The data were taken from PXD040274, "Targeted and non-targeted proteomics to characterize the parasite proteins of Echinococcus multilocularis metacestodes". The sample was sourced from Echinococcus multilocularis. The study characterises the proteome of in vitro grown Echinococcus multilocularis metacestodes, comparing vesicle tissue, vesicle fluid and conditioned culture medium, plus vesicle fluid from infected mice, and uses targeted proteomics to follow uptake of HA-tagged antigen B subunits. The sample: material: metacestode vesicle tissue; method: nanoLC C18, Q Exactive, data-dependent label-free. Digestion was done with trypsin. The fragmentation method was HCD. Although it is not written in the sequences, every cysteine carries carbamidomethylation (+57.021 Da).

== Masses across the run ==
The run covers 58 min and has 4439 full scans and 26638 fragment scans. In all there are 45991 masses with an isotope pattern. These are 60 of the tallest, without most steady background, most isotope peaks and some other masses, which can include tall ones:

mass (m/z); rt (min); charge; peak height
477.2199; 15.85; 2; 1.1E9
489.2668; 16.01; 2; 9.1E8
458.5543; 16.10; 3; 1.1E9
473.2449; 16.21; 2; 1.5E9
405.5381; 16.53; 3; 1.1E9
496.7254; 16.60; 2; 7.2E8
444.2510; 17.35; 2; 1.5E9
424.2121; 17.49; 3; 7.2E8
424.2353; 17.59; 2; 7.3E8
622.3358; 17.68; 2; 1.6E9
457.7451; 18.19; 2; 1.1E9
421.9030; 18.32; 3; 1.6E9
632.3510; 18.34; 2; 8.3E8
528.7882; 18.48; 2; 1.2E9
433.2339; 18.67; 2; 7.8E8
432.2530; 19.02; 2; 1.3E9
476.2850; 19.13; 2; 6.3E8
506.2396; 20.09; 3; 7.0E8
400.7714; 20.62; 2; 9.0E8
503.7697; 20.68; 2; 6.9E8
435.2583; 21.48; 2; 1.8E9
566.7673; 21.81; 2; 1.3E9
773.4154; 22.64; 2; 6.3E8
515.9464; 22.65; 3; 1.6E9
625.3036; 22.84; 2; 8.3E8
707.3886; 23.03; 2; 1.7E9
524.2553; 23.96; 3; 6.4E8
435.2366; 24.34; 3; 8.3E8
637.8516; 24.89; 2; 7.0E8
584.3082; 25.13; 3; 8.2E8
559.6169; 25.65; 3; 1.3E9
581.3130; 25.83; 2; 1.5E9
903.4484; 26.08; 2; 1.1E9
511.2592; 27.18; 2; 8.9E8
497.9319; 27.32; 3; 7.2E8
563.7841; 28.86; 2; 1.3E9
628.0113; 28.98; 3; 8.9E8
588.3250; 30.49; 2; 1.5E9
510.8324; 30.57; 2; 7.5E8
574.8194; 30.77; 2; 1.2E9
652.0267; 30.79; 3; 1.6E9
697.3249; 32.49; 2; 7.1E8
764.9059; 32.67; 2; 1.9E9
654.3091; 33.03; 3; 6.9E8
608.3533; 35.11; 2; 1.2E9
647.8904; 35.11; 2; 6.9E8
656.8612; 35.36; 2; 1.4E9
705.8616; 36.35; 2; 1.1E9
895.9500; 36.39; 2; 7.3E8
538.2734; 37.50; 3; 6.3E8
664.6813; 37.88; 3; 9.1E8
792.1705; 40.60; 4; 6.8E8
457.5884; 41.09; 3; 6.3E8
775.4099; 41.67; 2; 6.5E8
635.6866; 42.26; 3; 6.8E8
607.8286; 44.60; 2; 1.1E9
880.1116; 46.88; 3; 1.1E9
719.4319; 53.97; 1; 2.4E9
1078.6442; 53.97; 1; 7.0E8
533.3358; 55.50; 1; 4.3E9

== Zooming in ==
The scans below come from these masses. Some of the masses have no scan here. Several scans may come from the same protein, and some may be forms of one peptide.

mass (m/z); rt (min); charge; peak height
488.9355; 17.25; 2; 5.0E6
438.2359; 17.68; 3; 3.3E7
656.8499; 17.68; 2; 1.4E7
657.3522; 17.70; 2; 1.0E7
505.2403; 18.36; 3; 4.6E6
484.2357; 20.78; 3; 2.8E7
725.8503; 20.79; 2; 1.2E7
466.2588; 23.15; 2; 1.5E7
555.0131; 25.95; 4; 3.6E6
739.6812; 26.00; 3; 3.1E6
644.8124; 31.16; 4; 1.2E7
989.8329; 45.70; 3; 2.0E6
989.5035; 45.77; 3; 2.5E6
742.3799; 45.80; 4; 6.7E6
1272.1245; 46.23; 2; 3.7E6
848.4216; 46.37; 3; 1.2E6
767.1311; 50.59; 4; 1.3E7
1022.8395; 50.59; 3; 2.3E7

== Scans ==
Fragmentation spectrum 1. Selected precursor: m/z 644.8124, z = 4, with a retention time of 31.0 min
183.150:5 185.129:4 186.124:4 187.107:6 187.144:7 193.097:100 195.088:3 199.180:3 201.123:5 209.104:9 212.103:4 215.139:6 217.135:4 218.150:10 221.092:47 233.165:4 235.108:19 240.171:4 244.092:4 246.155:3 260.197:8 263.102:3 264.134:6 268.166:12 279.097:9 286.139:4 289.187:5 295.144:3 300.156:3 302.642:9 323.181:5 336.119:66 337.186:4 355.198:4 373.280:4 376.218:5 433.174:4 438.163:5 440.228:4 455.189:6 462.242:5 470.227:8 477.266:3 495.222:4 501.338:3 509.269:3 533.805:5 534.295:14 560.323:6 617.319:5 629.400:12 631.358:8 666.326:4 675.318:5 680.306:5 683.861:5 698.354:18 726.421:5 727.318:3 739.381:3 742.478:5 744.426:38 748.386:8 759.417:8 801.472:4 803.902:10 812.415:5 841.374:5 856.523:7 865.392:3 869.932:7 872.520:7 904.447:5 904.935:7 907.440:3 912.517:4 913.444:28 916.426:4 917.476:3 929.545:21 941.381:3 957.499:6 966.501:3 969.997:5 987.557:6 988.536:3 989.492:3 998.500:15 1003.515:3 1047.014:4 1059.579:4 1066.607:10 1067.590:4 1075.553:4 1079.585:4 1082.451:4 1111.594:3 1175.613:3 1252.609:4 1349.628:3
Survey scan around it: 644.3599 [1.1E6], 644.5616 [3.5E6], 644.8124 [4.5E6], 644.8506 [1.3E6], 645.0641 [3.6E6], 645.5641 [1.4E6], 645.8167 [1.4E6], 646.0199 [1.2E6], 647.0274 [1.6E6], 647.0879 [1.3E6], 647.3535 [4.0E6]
Matches:
1. GYDFPGISDQENWHGKPLGTSAAK at M+1	0.99
Source protein: transketolase (EmuJ_000103100, A0A077RCQ5)
What each peak is: internal GK = 186.124 | a2 = 193.097 | internal HG = 195.088 | y2-NH3 = 201.123 | y2 = 218.150 | b2 = 221.092 | internal DF-CO = 235.108 | internal DQ = 244.092 | internal DF = 263.102 | internal PGI = 268.166 | internal YD = 279.097 | y3 = 289.187 | internal HGK = 323.181 | b3 = 336.119 | internal PGIS = 355.198 | y4 = 376.218 | internal PGISD = 470.227 | y5 = 477.266 | y11 2+ = 533.805 | y6 = 534.295 | y13 2+ = 683.861 | y20 3+ = 698.354 | y8-H2O = 726.421 | y14-H2O 2+ = 739.381 | y8 = 744.426 | y14 2+ = 748.386 | y15-NH3 2+ = 803.902 | y15 2+ = 812.415 | y16 2+ = 869.932 | y9 = 872.520 | y17-H2O 2+ = 904.447 | y17-NH3 2+ = 904.935 | y10-NH3 = 912.517 | y17 2+ = 913.444 | y10 = 929.545 | y18 2+ = 969.997 | y19-H2O 2+ = 989.492 | y19 2+ = 998.500 | y20 2+ = 1047.014 | y11 = 1066.607

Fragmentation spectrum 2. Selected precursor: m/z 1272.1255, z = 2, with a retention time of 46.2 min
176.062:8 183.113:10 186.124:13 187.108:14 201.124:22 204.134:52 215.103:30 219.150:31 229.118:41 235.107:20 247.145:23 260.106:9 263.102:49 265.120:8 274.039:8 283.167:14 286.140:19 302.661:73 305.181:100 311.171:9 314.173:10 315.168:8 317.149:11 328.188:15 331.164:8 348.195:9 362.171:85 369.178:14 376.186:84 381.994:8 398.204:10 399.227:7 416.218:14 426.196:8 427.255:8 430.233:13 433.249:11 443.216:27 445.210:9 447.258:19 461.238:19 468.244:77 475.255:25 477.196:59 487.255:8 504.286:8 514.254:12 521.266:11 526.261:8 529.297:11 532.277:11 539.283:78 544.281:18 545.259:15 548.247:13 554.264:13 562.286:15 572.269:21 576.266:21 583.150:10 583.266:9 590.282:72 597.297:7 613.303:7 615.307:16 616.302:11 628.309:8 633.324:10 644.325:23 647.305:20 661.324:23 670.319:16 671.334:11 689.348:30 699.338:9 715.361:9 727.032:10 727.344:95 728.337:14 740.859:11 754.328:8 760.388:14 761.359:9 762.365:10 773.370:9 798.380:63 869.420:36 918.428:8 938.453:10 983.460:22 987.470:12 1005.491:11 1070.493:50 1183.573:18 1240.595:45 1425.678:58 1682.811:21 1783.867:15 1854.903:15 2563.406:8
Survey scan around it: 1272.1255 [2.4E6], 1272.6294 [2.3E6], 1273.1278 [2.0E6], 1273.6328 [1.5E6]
Matches:
1. LDFVDVATGSLGQGLSNAAGMAYTGK	0.99
Source protein: transketolase (EmuJ_000103100, A0A077RCQ5)
What each peak is: y2-H2O = 186.124 | y2-NH3 = 187.108 | a2 = 201.124 | y2 = 204.134 | internal VD = 215.103 | internal FV-CO = 219.150 | b2 = 229.118 | internal AY = 235.107 | internal FV = 247.145 | internal AGM = 260.106 | internal DF = 263.102 | internal YT = 265.120 | internal DVA = 286.140 | y3 = 305.181 | internal VDV = 314.173 | internal LSN = 315.168 | a3 = 348.195 | internal DFV = 362.171 | b3 = 376.186 | a4 = 447.258 | internal FVDV = 461.238 | y4 = 468.244 | b4 = 475.255 | internal DFVD = 477.196 | y5-H2O = 521.266 | y5 = 539.283 | a5 = 562.286 | b5-H2O = 572.269 | b5 = 590.282 | y6 = 670.319 | b6-H2O = 671.334 | b6 = 689.348 | y7 = 727.344 | b7 = 760.388 | y8 = 798.380 | y9 = 869.420 | y10 = 983.460 | b10-H2O = 987.470 | b10 = 1005.491 | y11 = 1070.493 | y12 = 1183.573 | y13 = 1240.595 | y15 = 1425.678 | y18 = 1682.811 | y19 = 1783.867 | y20 = 1854.903

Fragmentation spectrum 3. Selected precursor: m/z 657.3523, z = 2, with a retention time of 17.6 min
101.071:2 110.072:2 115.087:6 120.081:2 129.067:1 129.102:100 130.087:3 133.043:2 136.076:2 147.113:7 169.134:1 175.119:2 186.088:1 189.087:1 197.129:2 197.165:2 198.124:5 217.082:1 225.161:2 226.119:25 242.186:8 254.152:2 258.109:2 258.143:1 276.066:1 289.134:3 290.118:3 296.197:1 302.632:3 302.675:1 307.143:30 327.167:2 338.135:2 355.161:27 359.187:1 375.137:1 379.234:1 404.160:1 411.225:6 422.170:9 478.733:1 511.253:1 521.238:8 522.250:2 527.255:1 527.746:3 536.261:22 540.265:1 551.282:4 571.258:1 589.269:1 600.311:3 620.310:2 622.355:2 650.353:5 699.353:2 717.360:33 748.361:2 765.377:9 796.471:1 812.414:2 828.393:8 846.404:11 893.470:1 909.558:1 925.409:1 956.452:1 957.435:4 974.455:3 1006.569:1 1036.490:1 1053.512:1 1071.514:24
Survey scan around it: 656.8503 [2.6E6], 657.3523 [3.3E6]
Matches:
1. LKPQEPVVDCK at M+1	0.99
Source protein: transketolase (EmuJ_000103100, A0A077RCQ5)
What each peak is: Imm-Q = 101.071 | y1-H2O = 129.102 | y1-NH3 = 130.087 | Imm-C(cam) = 133.043 | y1 = 147.113 | internal PV-CO = 169.134 | internal PV = 197.129 | internal PQ-CO = 198.124 | b2-NH3 = 225.161 | internal PQ = 226.119 | b2 = 242.186 | internal QE = 258.109 | internal DC = 276.066 | y2-H2O = 289.134 | y2-NH3 = 290.118 | internal PVV = 296.197 | y2 = 307.143 | internal PQE = 355.161 | y6 2+ = 359.187 | internal VDC = 375.137 | y3-H2O = 404.160 | internal PVVD = 411.225 | y3 = 422.170 | y8-H2O 2+ = 478.733 | y4 = 521.238 | y9-H2O 2+ = 527.255 | y9-NH3 2+ = 527.746 | y9 2+ = 536.261 | internal PQEPV = 551.282 | internal PVVDC = 571.258 | y10 2+ = 600.311 | y5 = 620.310 | internal PQEPVV = 650.353 | y6-H2O = 699.353 | y6 = 717.360 | y7-H2O = 828.393 | y7 = 846.404 | y8-H2O = 956.452 | y8-NH3 = 957.435 | y8 = 974.455 | y9-H2O = 1053.512 | y9 = 1071.514

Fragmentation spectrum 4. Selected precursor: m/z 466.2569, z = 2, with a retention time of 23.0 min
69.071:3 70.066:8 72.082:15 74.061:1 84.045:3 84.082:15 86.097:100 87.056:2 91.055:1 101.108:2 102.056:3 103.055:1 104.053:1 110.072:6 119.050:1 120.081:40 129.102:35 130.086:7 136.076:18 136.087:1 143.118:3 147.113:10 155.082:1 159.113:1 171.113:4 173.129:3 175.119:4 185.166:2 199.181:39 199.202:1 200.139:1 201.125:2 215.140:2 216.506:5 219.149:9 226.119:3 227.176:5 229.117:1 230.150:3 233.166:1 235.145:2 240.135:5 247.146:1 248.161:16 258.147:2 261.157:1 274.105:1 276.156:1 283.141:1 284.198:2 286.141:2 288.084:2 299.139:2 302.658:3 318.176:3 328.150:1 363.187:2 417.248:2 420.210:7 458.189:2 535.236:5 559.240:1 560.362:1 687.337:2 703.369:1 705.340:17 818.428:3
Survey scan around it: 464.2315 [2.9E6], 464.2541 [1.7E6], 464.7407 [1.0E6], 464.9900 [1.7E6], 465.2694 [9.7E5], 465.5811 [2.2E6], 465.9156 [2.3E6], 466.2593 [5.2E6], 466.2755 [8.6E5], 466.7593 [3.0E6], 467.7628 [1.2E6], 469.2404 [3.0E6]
Matches:
1. IIGLDGDTK	0.99
Source protein: transketolase (EmuJ_000103100, A0A077RCQ5)
What each peak is: Imm-T = 74.061 | Imm-K-NH3 = 84.082 | Imm-L/I = 86.097 | Imm-K = 101.108 | y1-H2O = 129.102 | y1-NH3 = 130.086 | internal IG-CO = 143.118 | y1 = 147.113 | internal IG = 171.113 | a2 = 199.181 | internal LD-CO = 201.125 | b2 = 227.176 | internal LD = 229.117 | y2-H2O = 230.150 | y2 = 248.161 | internal GDT = 274.105 | b3 = 284.198 | internal GLD = 286.141 | internal DGD = 288.084 | y3 = 363.187 | y4 = 420.210 | y5 = 535.236 | y7-H2O = 687.337 | y7 = 705.340 | y8 = 818.428

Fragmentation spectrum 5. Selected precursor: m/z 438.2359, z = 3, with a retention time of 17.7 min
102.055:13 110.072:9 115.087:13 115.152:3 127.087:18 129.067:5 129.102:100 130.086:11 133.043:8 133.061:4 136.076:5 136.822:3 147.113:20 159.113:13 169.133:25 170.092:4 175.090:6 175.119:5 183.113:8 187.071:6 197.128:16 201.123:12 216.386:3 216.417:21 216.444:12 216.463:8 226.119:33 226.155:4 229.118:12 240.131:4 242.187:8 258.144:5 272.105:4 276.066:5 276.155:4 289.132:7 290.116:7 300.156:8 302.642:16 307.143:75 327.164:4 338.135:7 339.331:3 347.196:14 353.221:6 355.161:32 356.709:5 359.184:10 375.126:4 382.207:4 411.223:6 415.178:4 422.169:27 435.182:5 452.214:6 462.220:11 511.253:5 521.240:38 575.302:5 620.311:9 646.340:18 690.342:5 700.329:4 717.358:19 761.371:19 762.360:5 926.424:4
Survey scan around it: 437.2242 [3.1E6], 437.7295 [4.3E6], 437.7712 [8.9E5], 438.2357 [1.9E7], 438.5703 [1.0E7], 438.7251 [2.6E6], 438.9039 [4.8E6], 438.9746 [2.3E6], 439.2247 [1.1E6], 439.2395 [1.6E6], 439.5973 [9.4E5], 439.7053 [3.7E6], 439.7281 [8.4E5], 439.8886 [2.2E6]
Matches:
1. LKPQEPVVDCK	0.99
Source protein: transketolase (EmuJ_000103100, A0A077RCQ5)
What each peak is: Imm-E = 102.055 | y1-H2O = 129.102 | y1-NH3 = 130.086 | Imm-C(cam) = 133.043 | y1 = 147.113 | b2 = 242.187 | y2-H2O = 289.132 | y2-NH3 = 290.116 | y2 = 307.143 | b6 2+ = 347.196 | internal PQE = 355.161 | y6 2+ = 359.184 | internal PVVD = 411.223 | y3 = 422.169 | internal PQEP = 452.214 | y4 = 521.240 | y5 = 620.311 | y6-NH3 = 700.329 | y6 = 717.358
Likely interfering peptide: IDAIDAEK/2 at m/z 437.73, with b2 = 229.118 | y2 = 276.155 | b3 = 300.156 | y4 = 462.220 | y5 = 575.302 | y6 = 646.340 | y7 = 761.371

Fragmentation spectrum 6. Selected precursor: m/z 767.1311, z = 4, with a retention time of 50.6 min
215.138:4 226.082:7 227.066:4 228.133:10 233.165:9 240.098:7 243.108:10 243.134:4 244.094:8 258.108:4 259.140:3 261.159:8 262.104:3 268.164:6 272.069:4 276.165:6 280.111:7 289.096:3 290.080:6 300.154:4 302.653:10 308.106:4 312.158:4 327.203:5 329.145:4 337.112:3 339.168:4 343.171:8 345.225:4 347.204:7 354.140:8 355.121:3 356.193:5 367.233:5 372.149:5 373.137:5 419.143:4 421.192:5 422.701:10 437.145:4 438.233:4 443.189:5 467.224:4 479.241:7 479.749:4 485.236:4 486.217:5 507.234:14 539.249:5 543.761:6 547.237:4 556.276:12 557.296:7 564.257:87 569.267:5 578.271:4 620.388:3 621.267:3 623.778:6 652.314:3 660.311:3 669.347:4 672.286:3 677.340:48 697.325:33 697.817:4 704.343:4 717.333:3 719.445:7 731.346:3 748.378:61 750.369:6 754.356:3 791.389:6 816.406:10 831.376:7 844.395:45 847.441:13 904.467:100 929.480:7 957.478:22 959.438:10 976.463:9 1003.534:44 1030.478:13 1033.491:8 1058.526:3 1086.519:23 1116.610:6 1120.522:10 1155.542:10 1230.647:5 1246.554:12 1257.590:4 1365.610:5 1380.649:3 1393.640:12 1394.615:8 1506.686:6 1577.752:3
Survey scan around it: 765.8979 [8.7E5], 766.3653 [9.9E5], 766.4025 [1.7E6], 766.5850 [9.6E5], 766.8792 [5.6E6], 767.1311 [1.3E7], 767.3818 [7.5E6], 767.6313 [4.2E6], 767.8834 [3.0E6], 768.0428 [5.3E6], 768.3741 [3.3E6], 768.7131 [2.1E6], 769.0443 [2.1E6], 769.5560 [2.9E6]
Matches:
1. DARPEQFIECFIAEQNLVGVAIGCATR at M+1	0.98
Source protein: transketolase (EmuJ_000103100, A0A077RCQ5)
What each peak is: internal IE-CO = 215.138 | internal NL = 228.133 | internal FI-CO = 233.165 | internal EQ-H2O = 240.098 | internal QN = 243.108 | internal IE = 243.134 | internal EQ = 258.108 | y2-NH3 = 259.140 | internal FI = 261.159 | internal EC-H2O = 272.069 | y2 = 276.165 | internal CF-CO = 280.111 | internal GCA = 289.096 | internal EC = 290.080 | internal CF = 308.106 | internal NLV = 327.203 | internal AEQ = 329.145 | y6 2+ = 339.168 | b3 = 343.171 | y3 = 347.204 | internal EQN-H2O = 354.140 | internal QNL = 356.193 | internal EQN = 372.149 | internal CFI = 421.192 | b7 2+ = 422.701 | internal ECF = 437.145 | internal AEQN = 443.189 | b8 2+ = 479.241 | internal EQNL = 485.236 | y4 = 507.234 | b9 2+ = 543.761 | y5-NH3 = 547.237 | y5 = 564.257 | b5 = 569.267 | b10 2+ = 623.778 | y6-NH3 = 660.311 | y6 = 677.340 | b6 = 697.325 | y7-NH3 = 731.346 | y7 = 748.378 | b7 = 844.395 | y8 = 847.441 | y9 = 904.467 | a8 = 929.480 | b8 = 957.478 | y10 = 1003.534 | a9 = 1058.526 | b9 = 1086.519 | y11 = 1116.610 | y12 = 1230.647 | b10 = 1246.554 | b11 = 1393.640 | b12 = 1506.686 | b13 = 1577.752

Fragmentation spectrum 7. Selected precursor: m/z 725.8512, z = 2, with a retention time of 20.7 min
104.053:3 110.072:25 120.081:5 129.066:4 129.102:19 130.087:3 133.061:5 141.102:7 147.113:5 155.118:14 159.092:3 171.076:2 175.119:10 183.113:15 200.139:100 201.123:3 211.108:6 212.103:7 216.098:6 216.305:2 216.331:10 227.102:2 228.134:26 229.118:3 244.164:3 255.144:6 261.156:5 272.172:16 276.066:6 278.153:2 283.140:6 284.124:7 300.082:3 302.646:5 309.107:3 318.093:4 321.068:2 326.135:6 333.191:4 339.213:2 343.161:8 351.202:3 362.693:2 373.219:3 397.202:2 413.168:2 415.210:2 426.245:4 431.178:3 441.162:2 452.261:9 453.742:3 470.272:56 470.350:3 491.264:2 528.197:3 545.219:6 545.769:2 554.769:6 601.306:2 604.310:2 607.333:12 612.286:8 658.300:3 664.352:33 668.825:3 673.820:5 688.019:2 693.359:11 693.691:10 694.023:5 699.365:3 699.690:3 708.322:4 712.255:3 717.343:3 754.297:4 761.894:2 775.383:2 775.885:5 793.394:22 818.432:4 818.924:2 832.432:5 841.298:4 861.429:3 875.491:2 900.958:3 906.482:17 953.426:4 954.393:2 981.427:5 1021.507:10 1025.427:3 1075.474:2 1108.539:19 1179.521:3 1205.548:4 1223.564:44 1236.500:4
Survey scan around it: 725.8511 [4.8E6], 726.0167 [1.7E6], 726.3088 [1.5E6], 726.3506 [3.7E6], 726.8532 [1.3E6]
Matches:
1. NIDSDLEGHPTPR	0.99
Source protein: transketolase (EmuJ_000103100, A0A077RCQ5)
What each peak is: Imm-H = 110.072 | y1 = 175.119 | a2 = 200.139 | internal ID-CO = 201.123 | b2-NH3 = 211.108 | b2 = 228.134 | internal ID = 229.118 | y2-NH3 = 255.144 | y2 = 272.172 | internal DSD-H2O = 300.082 | internal DSD = 318.093 | b3-NH3 = 326.135 | b3 = 343.161 | y3 = 373.219 | y7 2+ = 397.202 | b4-NH3 = 413.168 | internal IDSD = 431.178 | y4-H2O = 452.261 | y8 2+ = 453.742 | y4 = 470.272 | b5-NH3 = 528.197 | b5 = 545.219 | y10-H2O 2+ = 545.769 | y10 2+ = 554.769 | y5 = 607.333 | y11 2+ = 612.286 | b6 = 658.300 | y6 = 664.352 | y12 2+ = 668.825 | precursor-NH3 2+ = 717.343 | y7-H2O = 775.383 | y7 = 793.394 | y8 = 906.482 | a9 = 953.426 | b9 = 981.427 | y9 = 1021.507 | y10 = 1108.539 | b11 = 1179.521 | y11-H2O = 1205.548 | y11 = 1223.564

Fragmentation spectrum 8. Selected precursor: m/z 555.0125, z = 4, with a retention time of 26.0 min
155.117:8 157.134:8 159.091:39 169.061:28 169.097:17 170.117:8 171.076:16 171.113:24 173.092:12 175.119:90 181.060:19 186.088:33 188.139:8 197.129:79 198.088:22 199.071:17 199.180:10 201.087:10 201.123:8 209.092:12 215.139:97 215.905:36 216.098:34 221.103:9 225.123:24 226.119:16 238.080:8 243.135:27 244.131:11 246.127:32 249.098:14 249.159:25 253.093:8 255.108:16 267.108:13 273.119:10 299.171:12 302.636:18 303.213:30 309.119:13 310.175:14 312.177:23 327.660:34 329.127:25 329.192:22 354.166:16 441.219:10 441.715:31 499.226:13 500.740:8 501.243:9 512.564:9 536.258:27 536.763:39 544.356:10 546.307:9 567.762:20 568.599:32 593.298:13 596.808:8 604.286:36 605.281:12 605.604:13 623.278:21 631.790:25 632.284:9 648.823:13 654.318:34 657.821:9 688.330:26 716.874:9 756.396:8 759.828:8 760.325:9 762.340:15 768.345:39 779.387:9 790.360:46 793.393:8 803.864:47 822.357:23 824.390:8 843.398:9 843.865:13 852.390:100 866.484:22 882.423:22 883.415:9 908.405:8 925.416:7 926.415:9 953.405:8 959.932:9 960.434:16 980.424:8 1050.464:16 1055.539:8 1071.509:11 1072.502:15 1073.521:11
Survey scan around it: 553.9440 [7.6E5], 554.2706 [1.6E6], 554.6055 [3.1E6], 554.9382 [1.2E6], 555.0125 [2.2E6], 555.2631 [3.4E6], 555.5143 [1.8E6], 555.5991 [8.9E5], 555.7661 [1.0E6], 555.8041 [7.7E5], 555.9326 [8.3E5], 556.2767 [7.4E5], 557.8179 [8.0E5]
Matches:
1. LGQSQPACLQHDLDCYRR	0.99
Source protein: transketolase (EmuJ_000103100, A0A077RCQ5)
What each peak is: b2 = 171.113 | y1 = 175.119 | internal GQS-H2O = 255.108 | internal GQS = 273.119 | b3 = 299.171 | y4 2+ = 327.660 | internal PAC = 329.127 | y6 2+ = 441.715 | y7 2+ = 499.226 | y11 3+ = 512.564 | y8 2+ = 567.762 | y13 3+ = 568.599 | b6-H2O = 593.298 | y9-NH3 2+ = 623.278 | y9 2+ = 631.790 | y4 = 654.318 | y10 2+ = 688.330 | y11-NH3 2+ = 759.828 | y11-NH3 2+ M+1 = 760.325 | y11 2+ = 768.345 | y12 2+ = 803.864 | y13-H2O 2+ = 843.398 | y13-NH3 2+ = 843.865 | y13 2+ = 852.390 | y6 = 882.423 | y15 2+ = 959.932 | y15 2+ M+1 = 960.434 | y7-NH3 = 980.424

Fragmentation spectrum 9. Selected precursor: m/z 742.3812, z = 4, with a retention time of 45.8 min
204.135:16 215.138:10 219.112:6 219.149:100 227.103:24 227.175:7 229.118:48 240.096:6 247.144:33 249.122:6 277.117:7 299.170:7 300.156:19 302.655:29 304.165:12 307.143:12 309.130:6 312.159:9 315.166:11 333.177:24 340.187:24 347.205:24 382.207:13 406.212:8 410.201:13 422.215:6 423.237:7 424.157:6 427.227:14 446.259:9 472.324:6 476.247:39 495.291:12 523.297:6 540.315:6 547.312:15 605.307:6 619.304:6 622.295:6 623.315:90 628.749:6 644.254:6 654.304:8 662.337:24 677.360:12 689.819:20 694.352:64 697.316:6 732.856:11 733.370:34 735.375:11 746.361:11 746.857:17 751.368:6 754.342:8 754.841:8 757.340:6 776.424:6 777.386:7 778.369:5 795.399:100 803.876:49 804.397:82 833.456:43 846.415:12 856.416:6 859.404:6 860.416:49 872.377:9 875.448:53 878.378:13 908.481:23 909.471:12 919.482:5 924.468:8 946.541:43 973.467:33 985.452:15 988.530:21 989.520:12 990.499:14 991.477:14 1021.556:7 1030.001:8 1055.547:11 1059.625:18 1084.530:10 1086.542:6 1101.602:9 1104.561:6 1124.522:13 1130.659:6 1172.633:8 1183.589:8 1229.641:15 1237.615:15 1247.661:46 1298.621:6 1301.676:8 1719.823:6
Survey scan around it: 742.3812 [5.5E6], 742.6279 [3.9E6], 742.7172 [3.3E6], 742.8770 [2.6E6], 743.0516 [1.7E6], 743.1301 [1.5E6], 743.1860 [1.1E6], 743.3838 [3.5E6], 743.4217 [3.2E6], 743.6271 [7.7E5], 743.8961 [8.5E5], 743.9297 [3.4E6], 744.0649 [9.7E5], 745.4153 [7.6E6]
Matches:
1. VEAFGCHAIVVDGHNIPELLTAFETAR	0.90
Source protein: transketolase (EmuJ_000103100, A0A077RCQ5)
What each peak is: internal LT = 215.138 | internal AF = 219.112 | internal PE = 227.103 | internal LL = 227.175 | b2 = 229.118 | internal FE-CO = 249.122 | internal FE = 277.117 | b3 = 300.156 | internal GHN = 309.130 | y5 2+ = 312.159 | internal IPE = 340.187 | y3 = 347.205 | internal GHNI = 422.215 | internal DGHN = 424.157 | y4 = 476.247 | y5-H2O = 605.307 | y5 = 623.315 | y6 = 694.352 | b14 2+ = 746.857 | y7-H2O = 777.386 | y7-NH3 = 778.369 | y7 = 795.399 | b15 2+ = 803.876 | b16 2+ = 860.416 | b8 = 872.377 | y8 = 908.481 | b18 2+ = 973.467 | b9 = 985.452 | y9 = 1021.556 | b19 2+ = 1030.001 | b10 = 1084.530 | b20 2+ = 1086.542 | b11 = 1183.589 | y11-H2O = 1229.641 | b23-NH3 2+ = 1237.615 | y11 = 1247.661 | b12 = 1298.621 | b16 = 1719.823

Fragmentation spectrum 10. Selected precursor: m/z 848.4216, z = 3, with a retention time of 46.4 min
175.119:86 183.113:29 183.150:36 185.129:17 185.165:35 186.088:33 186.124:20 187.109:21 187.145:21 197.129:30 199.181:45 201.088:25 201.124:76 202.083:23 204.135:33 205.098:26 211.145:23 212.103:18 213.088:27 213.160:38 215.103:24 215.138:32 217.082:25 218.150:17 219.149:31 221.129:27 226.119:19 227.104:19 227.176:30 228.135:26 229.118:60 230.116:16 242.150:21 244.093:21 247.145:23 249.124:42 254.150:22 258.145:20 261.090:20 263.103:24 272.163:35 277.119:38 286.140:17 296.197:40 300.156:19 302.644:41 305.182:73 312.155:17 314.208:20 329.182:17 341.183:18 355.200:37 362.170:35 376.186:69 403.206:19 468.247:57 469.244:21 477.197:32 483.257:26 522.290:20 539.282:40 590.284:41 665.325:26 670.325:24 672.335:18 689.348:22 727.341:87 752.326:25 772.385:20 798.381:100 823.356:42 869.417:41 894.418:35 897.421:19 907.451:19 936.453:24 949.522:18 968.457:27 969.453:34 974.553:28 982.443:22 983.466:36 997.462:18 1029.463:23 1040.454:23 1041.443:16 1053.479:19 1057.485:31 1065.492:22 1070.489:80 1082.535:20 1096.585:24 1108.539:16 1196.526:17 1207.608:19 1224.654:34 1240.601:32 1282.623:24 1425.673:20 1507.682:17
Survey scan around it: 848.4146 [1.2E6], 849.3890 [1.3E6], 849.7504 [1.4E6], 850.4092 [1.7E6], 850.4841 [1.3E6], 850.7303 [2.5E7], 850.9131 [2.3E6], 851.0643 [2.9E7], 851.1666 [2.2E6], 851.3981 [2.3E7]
Same neutral mass as scan 2, in a different charge state and at about the same time. Shared peaks include that scan's y6, y7, y8, y9, y10, y11, y13 and y15.
Matches:
1. LDFVDVATGSLGQGLSNAAGMAYTGK	0.99
Source protein: transketolase (EmuJ_000103100, A0A077RCQ5)
What each peak is: y2-H2O = 186.124 | y2-NH3 = 187.109 | a2 = 201.124 | y2 = 204.135 | internal ATG-H2O = 212.103 | b2 = 229.118 | internal ATG = 230.116 | internal GSL = 258.145 | internal DVA = 286.140 | y3 = 305.182 | internal VATG = 329.182 | internal DFV = 362.170 | b3 = 376.186 | y4 = 468.247 | internal DFVD = 477.197 | y5 = 539.282 | b5 = 590.284 | y6 = 670.325 | b6 = 689.348 | y7 = 727.341 | y24 3+ = 772.385 | y8 = 798.381 | y9 = 869.417 | y10 = 983.466 | y11-NH3 = 1053.479 | y11 = 1070.489 | y13 = 1240.601 | y15 = 1425.673

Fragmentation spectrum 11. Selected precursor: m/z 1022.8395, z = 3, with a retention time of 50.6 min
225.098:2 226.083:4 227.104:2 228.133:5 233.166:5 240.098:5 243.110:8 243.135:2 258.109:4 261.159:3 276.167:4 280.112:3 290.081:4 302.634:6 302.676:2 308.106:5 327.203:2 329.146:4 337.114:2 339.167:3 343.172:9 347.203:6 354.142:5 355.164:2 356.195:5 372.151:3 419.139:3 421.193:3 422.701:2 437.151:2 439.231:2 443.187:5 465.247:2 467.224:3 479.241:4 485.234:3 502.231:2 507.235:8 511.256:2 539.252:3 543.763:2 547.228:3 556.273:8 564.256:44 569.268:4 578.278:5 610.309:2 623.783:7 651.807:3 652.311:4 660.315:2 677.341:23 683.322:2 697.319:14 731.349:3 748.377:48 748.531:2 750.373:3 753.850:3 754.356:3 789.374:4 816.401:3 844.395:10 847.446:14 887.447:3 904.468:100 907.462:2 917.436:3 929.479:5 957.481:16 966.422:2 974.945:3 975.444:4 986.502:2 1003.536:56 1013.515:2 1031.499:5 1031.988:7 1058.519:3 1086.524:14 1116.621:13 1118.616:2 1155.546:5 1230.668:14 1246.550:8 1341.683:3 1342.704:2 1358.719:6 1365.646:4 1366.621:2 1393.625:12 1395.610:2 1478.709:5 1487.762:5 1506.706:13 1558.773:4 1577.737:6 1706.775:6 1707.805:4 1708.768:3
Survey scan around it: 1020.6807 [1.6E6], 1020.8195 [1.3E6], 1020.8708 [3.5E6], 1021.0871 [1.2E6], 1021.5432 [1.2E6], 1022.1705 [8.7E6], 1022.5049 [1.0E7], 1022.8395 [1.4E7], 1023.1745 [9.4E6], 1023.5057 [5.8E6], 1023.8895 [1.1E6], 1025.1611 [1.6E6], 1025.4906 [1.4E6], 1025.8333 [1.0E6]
Matches:
1. DARPEQFIECFIAEQNLVGVAIGCATR at M+2	0.99
Source protein: transketolase (EmuJ_000103100, A0A077RCQ5)
What each peak is: internal PE = 227.104 | internal NL = 228.133 | internal FI-CO = 233.166 | internal EQ-H2O = 240.098 | internal QN = 243.110 | internal IE = 243.135 | internal EQ = 258.109 | internal FI = 261.159 | y2 = 276.167 | internal CF-CO = 280.112 | internal EC = 290.081 | internal CF = 308.106 | internal NLV = 327.203 | internal AEQ = 329.146 | b3 = 343.172 | y3 = 347.203 | internal EQN-H2O = 354.142 | internal PEQ = 355.164 | internal QNL = 356.195 | internal EQN = 372.151 | internal ECF-H2O = 419.139 | internal CFI = 421.193 | b7 2+ = 422.701 | internal ECF = 437.151 | internal AEQN = 443.187 | b8 2+ = 479.241 | internal EQNL = 485.234 | internal PEQF = 502.231 | y4 = 507.235 | b9 2+ = 543.763 | y5-NH3 = 547.228 | y5 = 564.256 | b5 = 569.268 | b10 2+ = 623.783 | y6-NH3 = 660.315 | y6 = 677.341 | b6 = 697.319 | y7-NH3 = 731.349 | y7 = 748.377 | b12 2+ = 753.850 | b12 2+ M+1 = 754.356 | b13 2+ = 789.374 | a7 = 816.401 | b7 = 844.395 | y8 = 847.446 | y9-NH3 = 887.447 | y9 = 904.468 | a8 = 929.479 | b8 = 957.481 | b16 2+ = 974.945 | b16 2+ M+1 = 975.444 | y10-NH3 = 986.502 | y10 = 1003.536 | b17 2+ = 1031.499 | a9 = 1058.519 | b9 = 1086.524 | y11 = 1116.621 | y12 = 1230.668 | b10 = 1246.550 | y13-NH3 = 1341.683 | y13 = 1358.719 | b11 = 1393.625 | a12 = 1478.709 | y14 = 1487.762 | b12 = 1506.706 | b13 = 1577.737 | b14 = 1706.775

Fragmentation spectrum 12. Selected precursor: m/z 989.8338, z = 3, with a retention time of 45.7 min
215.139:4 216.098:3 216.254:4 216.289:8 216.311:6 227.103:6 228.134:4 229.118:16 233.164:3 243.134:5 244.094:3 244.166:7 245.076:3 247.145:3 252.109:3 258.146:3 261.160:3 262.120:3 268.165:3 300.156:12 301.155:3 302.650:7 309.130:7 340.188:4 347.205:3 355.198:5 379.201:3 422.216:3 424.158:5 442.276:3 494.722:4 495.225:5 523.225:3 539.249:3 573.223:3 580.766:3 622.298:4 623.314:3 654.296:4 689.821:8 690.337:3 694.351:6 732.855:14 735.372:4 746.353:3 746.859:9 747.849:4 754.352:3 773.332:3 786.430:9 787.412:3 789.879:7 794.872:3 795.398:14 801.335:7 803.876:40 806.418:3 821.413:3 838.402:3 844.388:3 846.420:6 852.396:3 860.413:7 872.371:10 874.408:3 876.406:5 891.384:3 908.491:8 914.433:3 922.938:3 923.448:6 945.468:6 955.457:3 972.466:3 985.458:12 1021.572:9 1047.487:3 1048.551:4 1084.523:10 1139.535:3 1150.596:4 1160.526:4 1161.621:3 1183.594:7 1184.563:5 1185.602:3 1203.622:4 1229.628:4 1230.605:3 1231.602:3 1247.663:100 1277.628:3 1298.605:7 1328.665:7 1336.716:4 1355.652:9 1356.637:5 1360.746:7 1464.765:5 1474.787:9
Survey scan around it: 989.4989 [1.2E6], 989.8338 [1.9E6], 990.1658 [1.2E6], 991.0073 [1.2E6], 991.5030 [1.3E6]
Matches:
1. VEAFGCHAIVVDGHNIPELLTAFETAR at M+1	0.99
Source protein: transketolase (EmuJ_000103100, A0A077RCQ5)
What each peak is: internal LT = 215.139 | internal PE = 227.103 | internal NI = 228.134 | b2 = 229.118 | internal EL = 243.134 | internal HN = 252.109 | b3 = 300.156 | internal GHN = 309.130 | internal IPE = 340.188 | y3 = 347.205 | internal GHNI = 422.216 | internal DGHN = 424.158 | y5 = 623.314 | y6 = 694.351 | b14 2+ = 746.859 | b15-H2O 2+ = 794.872 | y7 = 795.398 | b7 = 801.335 | b15 2+ = 803.876 | y14 2+ = 806.418 | b16 2+ = 860.413 | b8 = 872.371 | y8 = 908.491 | b9 = 985.458 | y9 = 1021.572 | b10 = 1084.523 | y10 = 1150.596 | b11 = 1183.594 | y11 = 1247.663 | b12 = 1298.605 | b13 = 1355.652 | y12 = 1360.746 | y13 = 1474.787

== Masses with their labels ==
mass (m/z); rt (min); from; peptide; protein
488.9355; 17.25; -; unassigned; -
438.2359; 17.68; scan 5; LKPQEPVVDCK; transketolase (A0A077RCQ5)
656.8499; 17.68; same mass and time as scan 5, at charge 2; LKPQEPVVDCK; transketolase (A0A077RCQ5)
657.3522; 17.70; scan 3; LKPQEPVVDCK at M+1; transketolase (A0A077RCQ5)
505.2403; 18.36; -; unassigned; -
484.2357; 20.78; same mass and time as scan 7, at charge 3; NIDSDLEGHPTPR; transketolase (A0A077RCQ5)
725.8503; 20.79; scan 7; NIDSDLEGHPTPR; transketolase (A0A077RCQ5)
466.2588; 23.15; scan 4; IIGLDGDTK; transketolase (A0A077RCQ5)
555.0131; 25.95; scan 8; LGQSQPACLQHDLDCYRR; transketolase (A0A077RCQ5)
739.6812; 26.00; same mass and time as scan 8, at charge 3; LGQSQPACLQHDLDCYRR; transketolase (A0A077RCQ5)
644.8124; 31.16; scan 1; GYDFPGISDQENWHGKPLGTSAAK at M+1; transketolase (A0A077RCQ5)
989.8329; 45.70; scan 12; VEAFGCHAIVVDGHNIPELLTAFETAR at M+1; transketolase (A0A077RCQ5)
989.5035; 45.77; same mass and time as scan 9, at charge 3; VEAFGCHAIVVDGHNIPELLTAFETAR; transketolase (A0A077RCQ5)
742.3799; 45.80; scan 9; VEAFGCHAIVVDGHNIPELLTAFETAR; transketolase (A0A077RCQ5)
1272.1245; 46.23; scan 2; LDFVDVATGSLGQGLSNAAGMAYTGK; transketolase (A0A077RCQ5)
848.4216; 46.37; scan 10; LDFVDVATGSLGQGLSNAAGMAYTGK; transketolase (A0A077RCQ5)
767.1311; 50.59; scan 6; DARPEQFIECFIAEQNLVGVAIGCATR at M+1; transketolase (A0A077RCQ5)
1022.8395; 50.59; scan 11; DARPEQFIECFIAEQNLVGVAIGCATR at M+2; transketolase (A0A077RCQ5)

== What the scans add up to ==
- Scans 1, 2, 3, 4, 5, 6, 7, 8, 9, 10, 11 and 12: 8 peptides of transketolase (EmuJ_000103100, A0A077RCQ5). These scans cover residues 95-133, 180-197, 199-225, 241-264, 282-292, 334-342 and 352-378 of its 625 residues.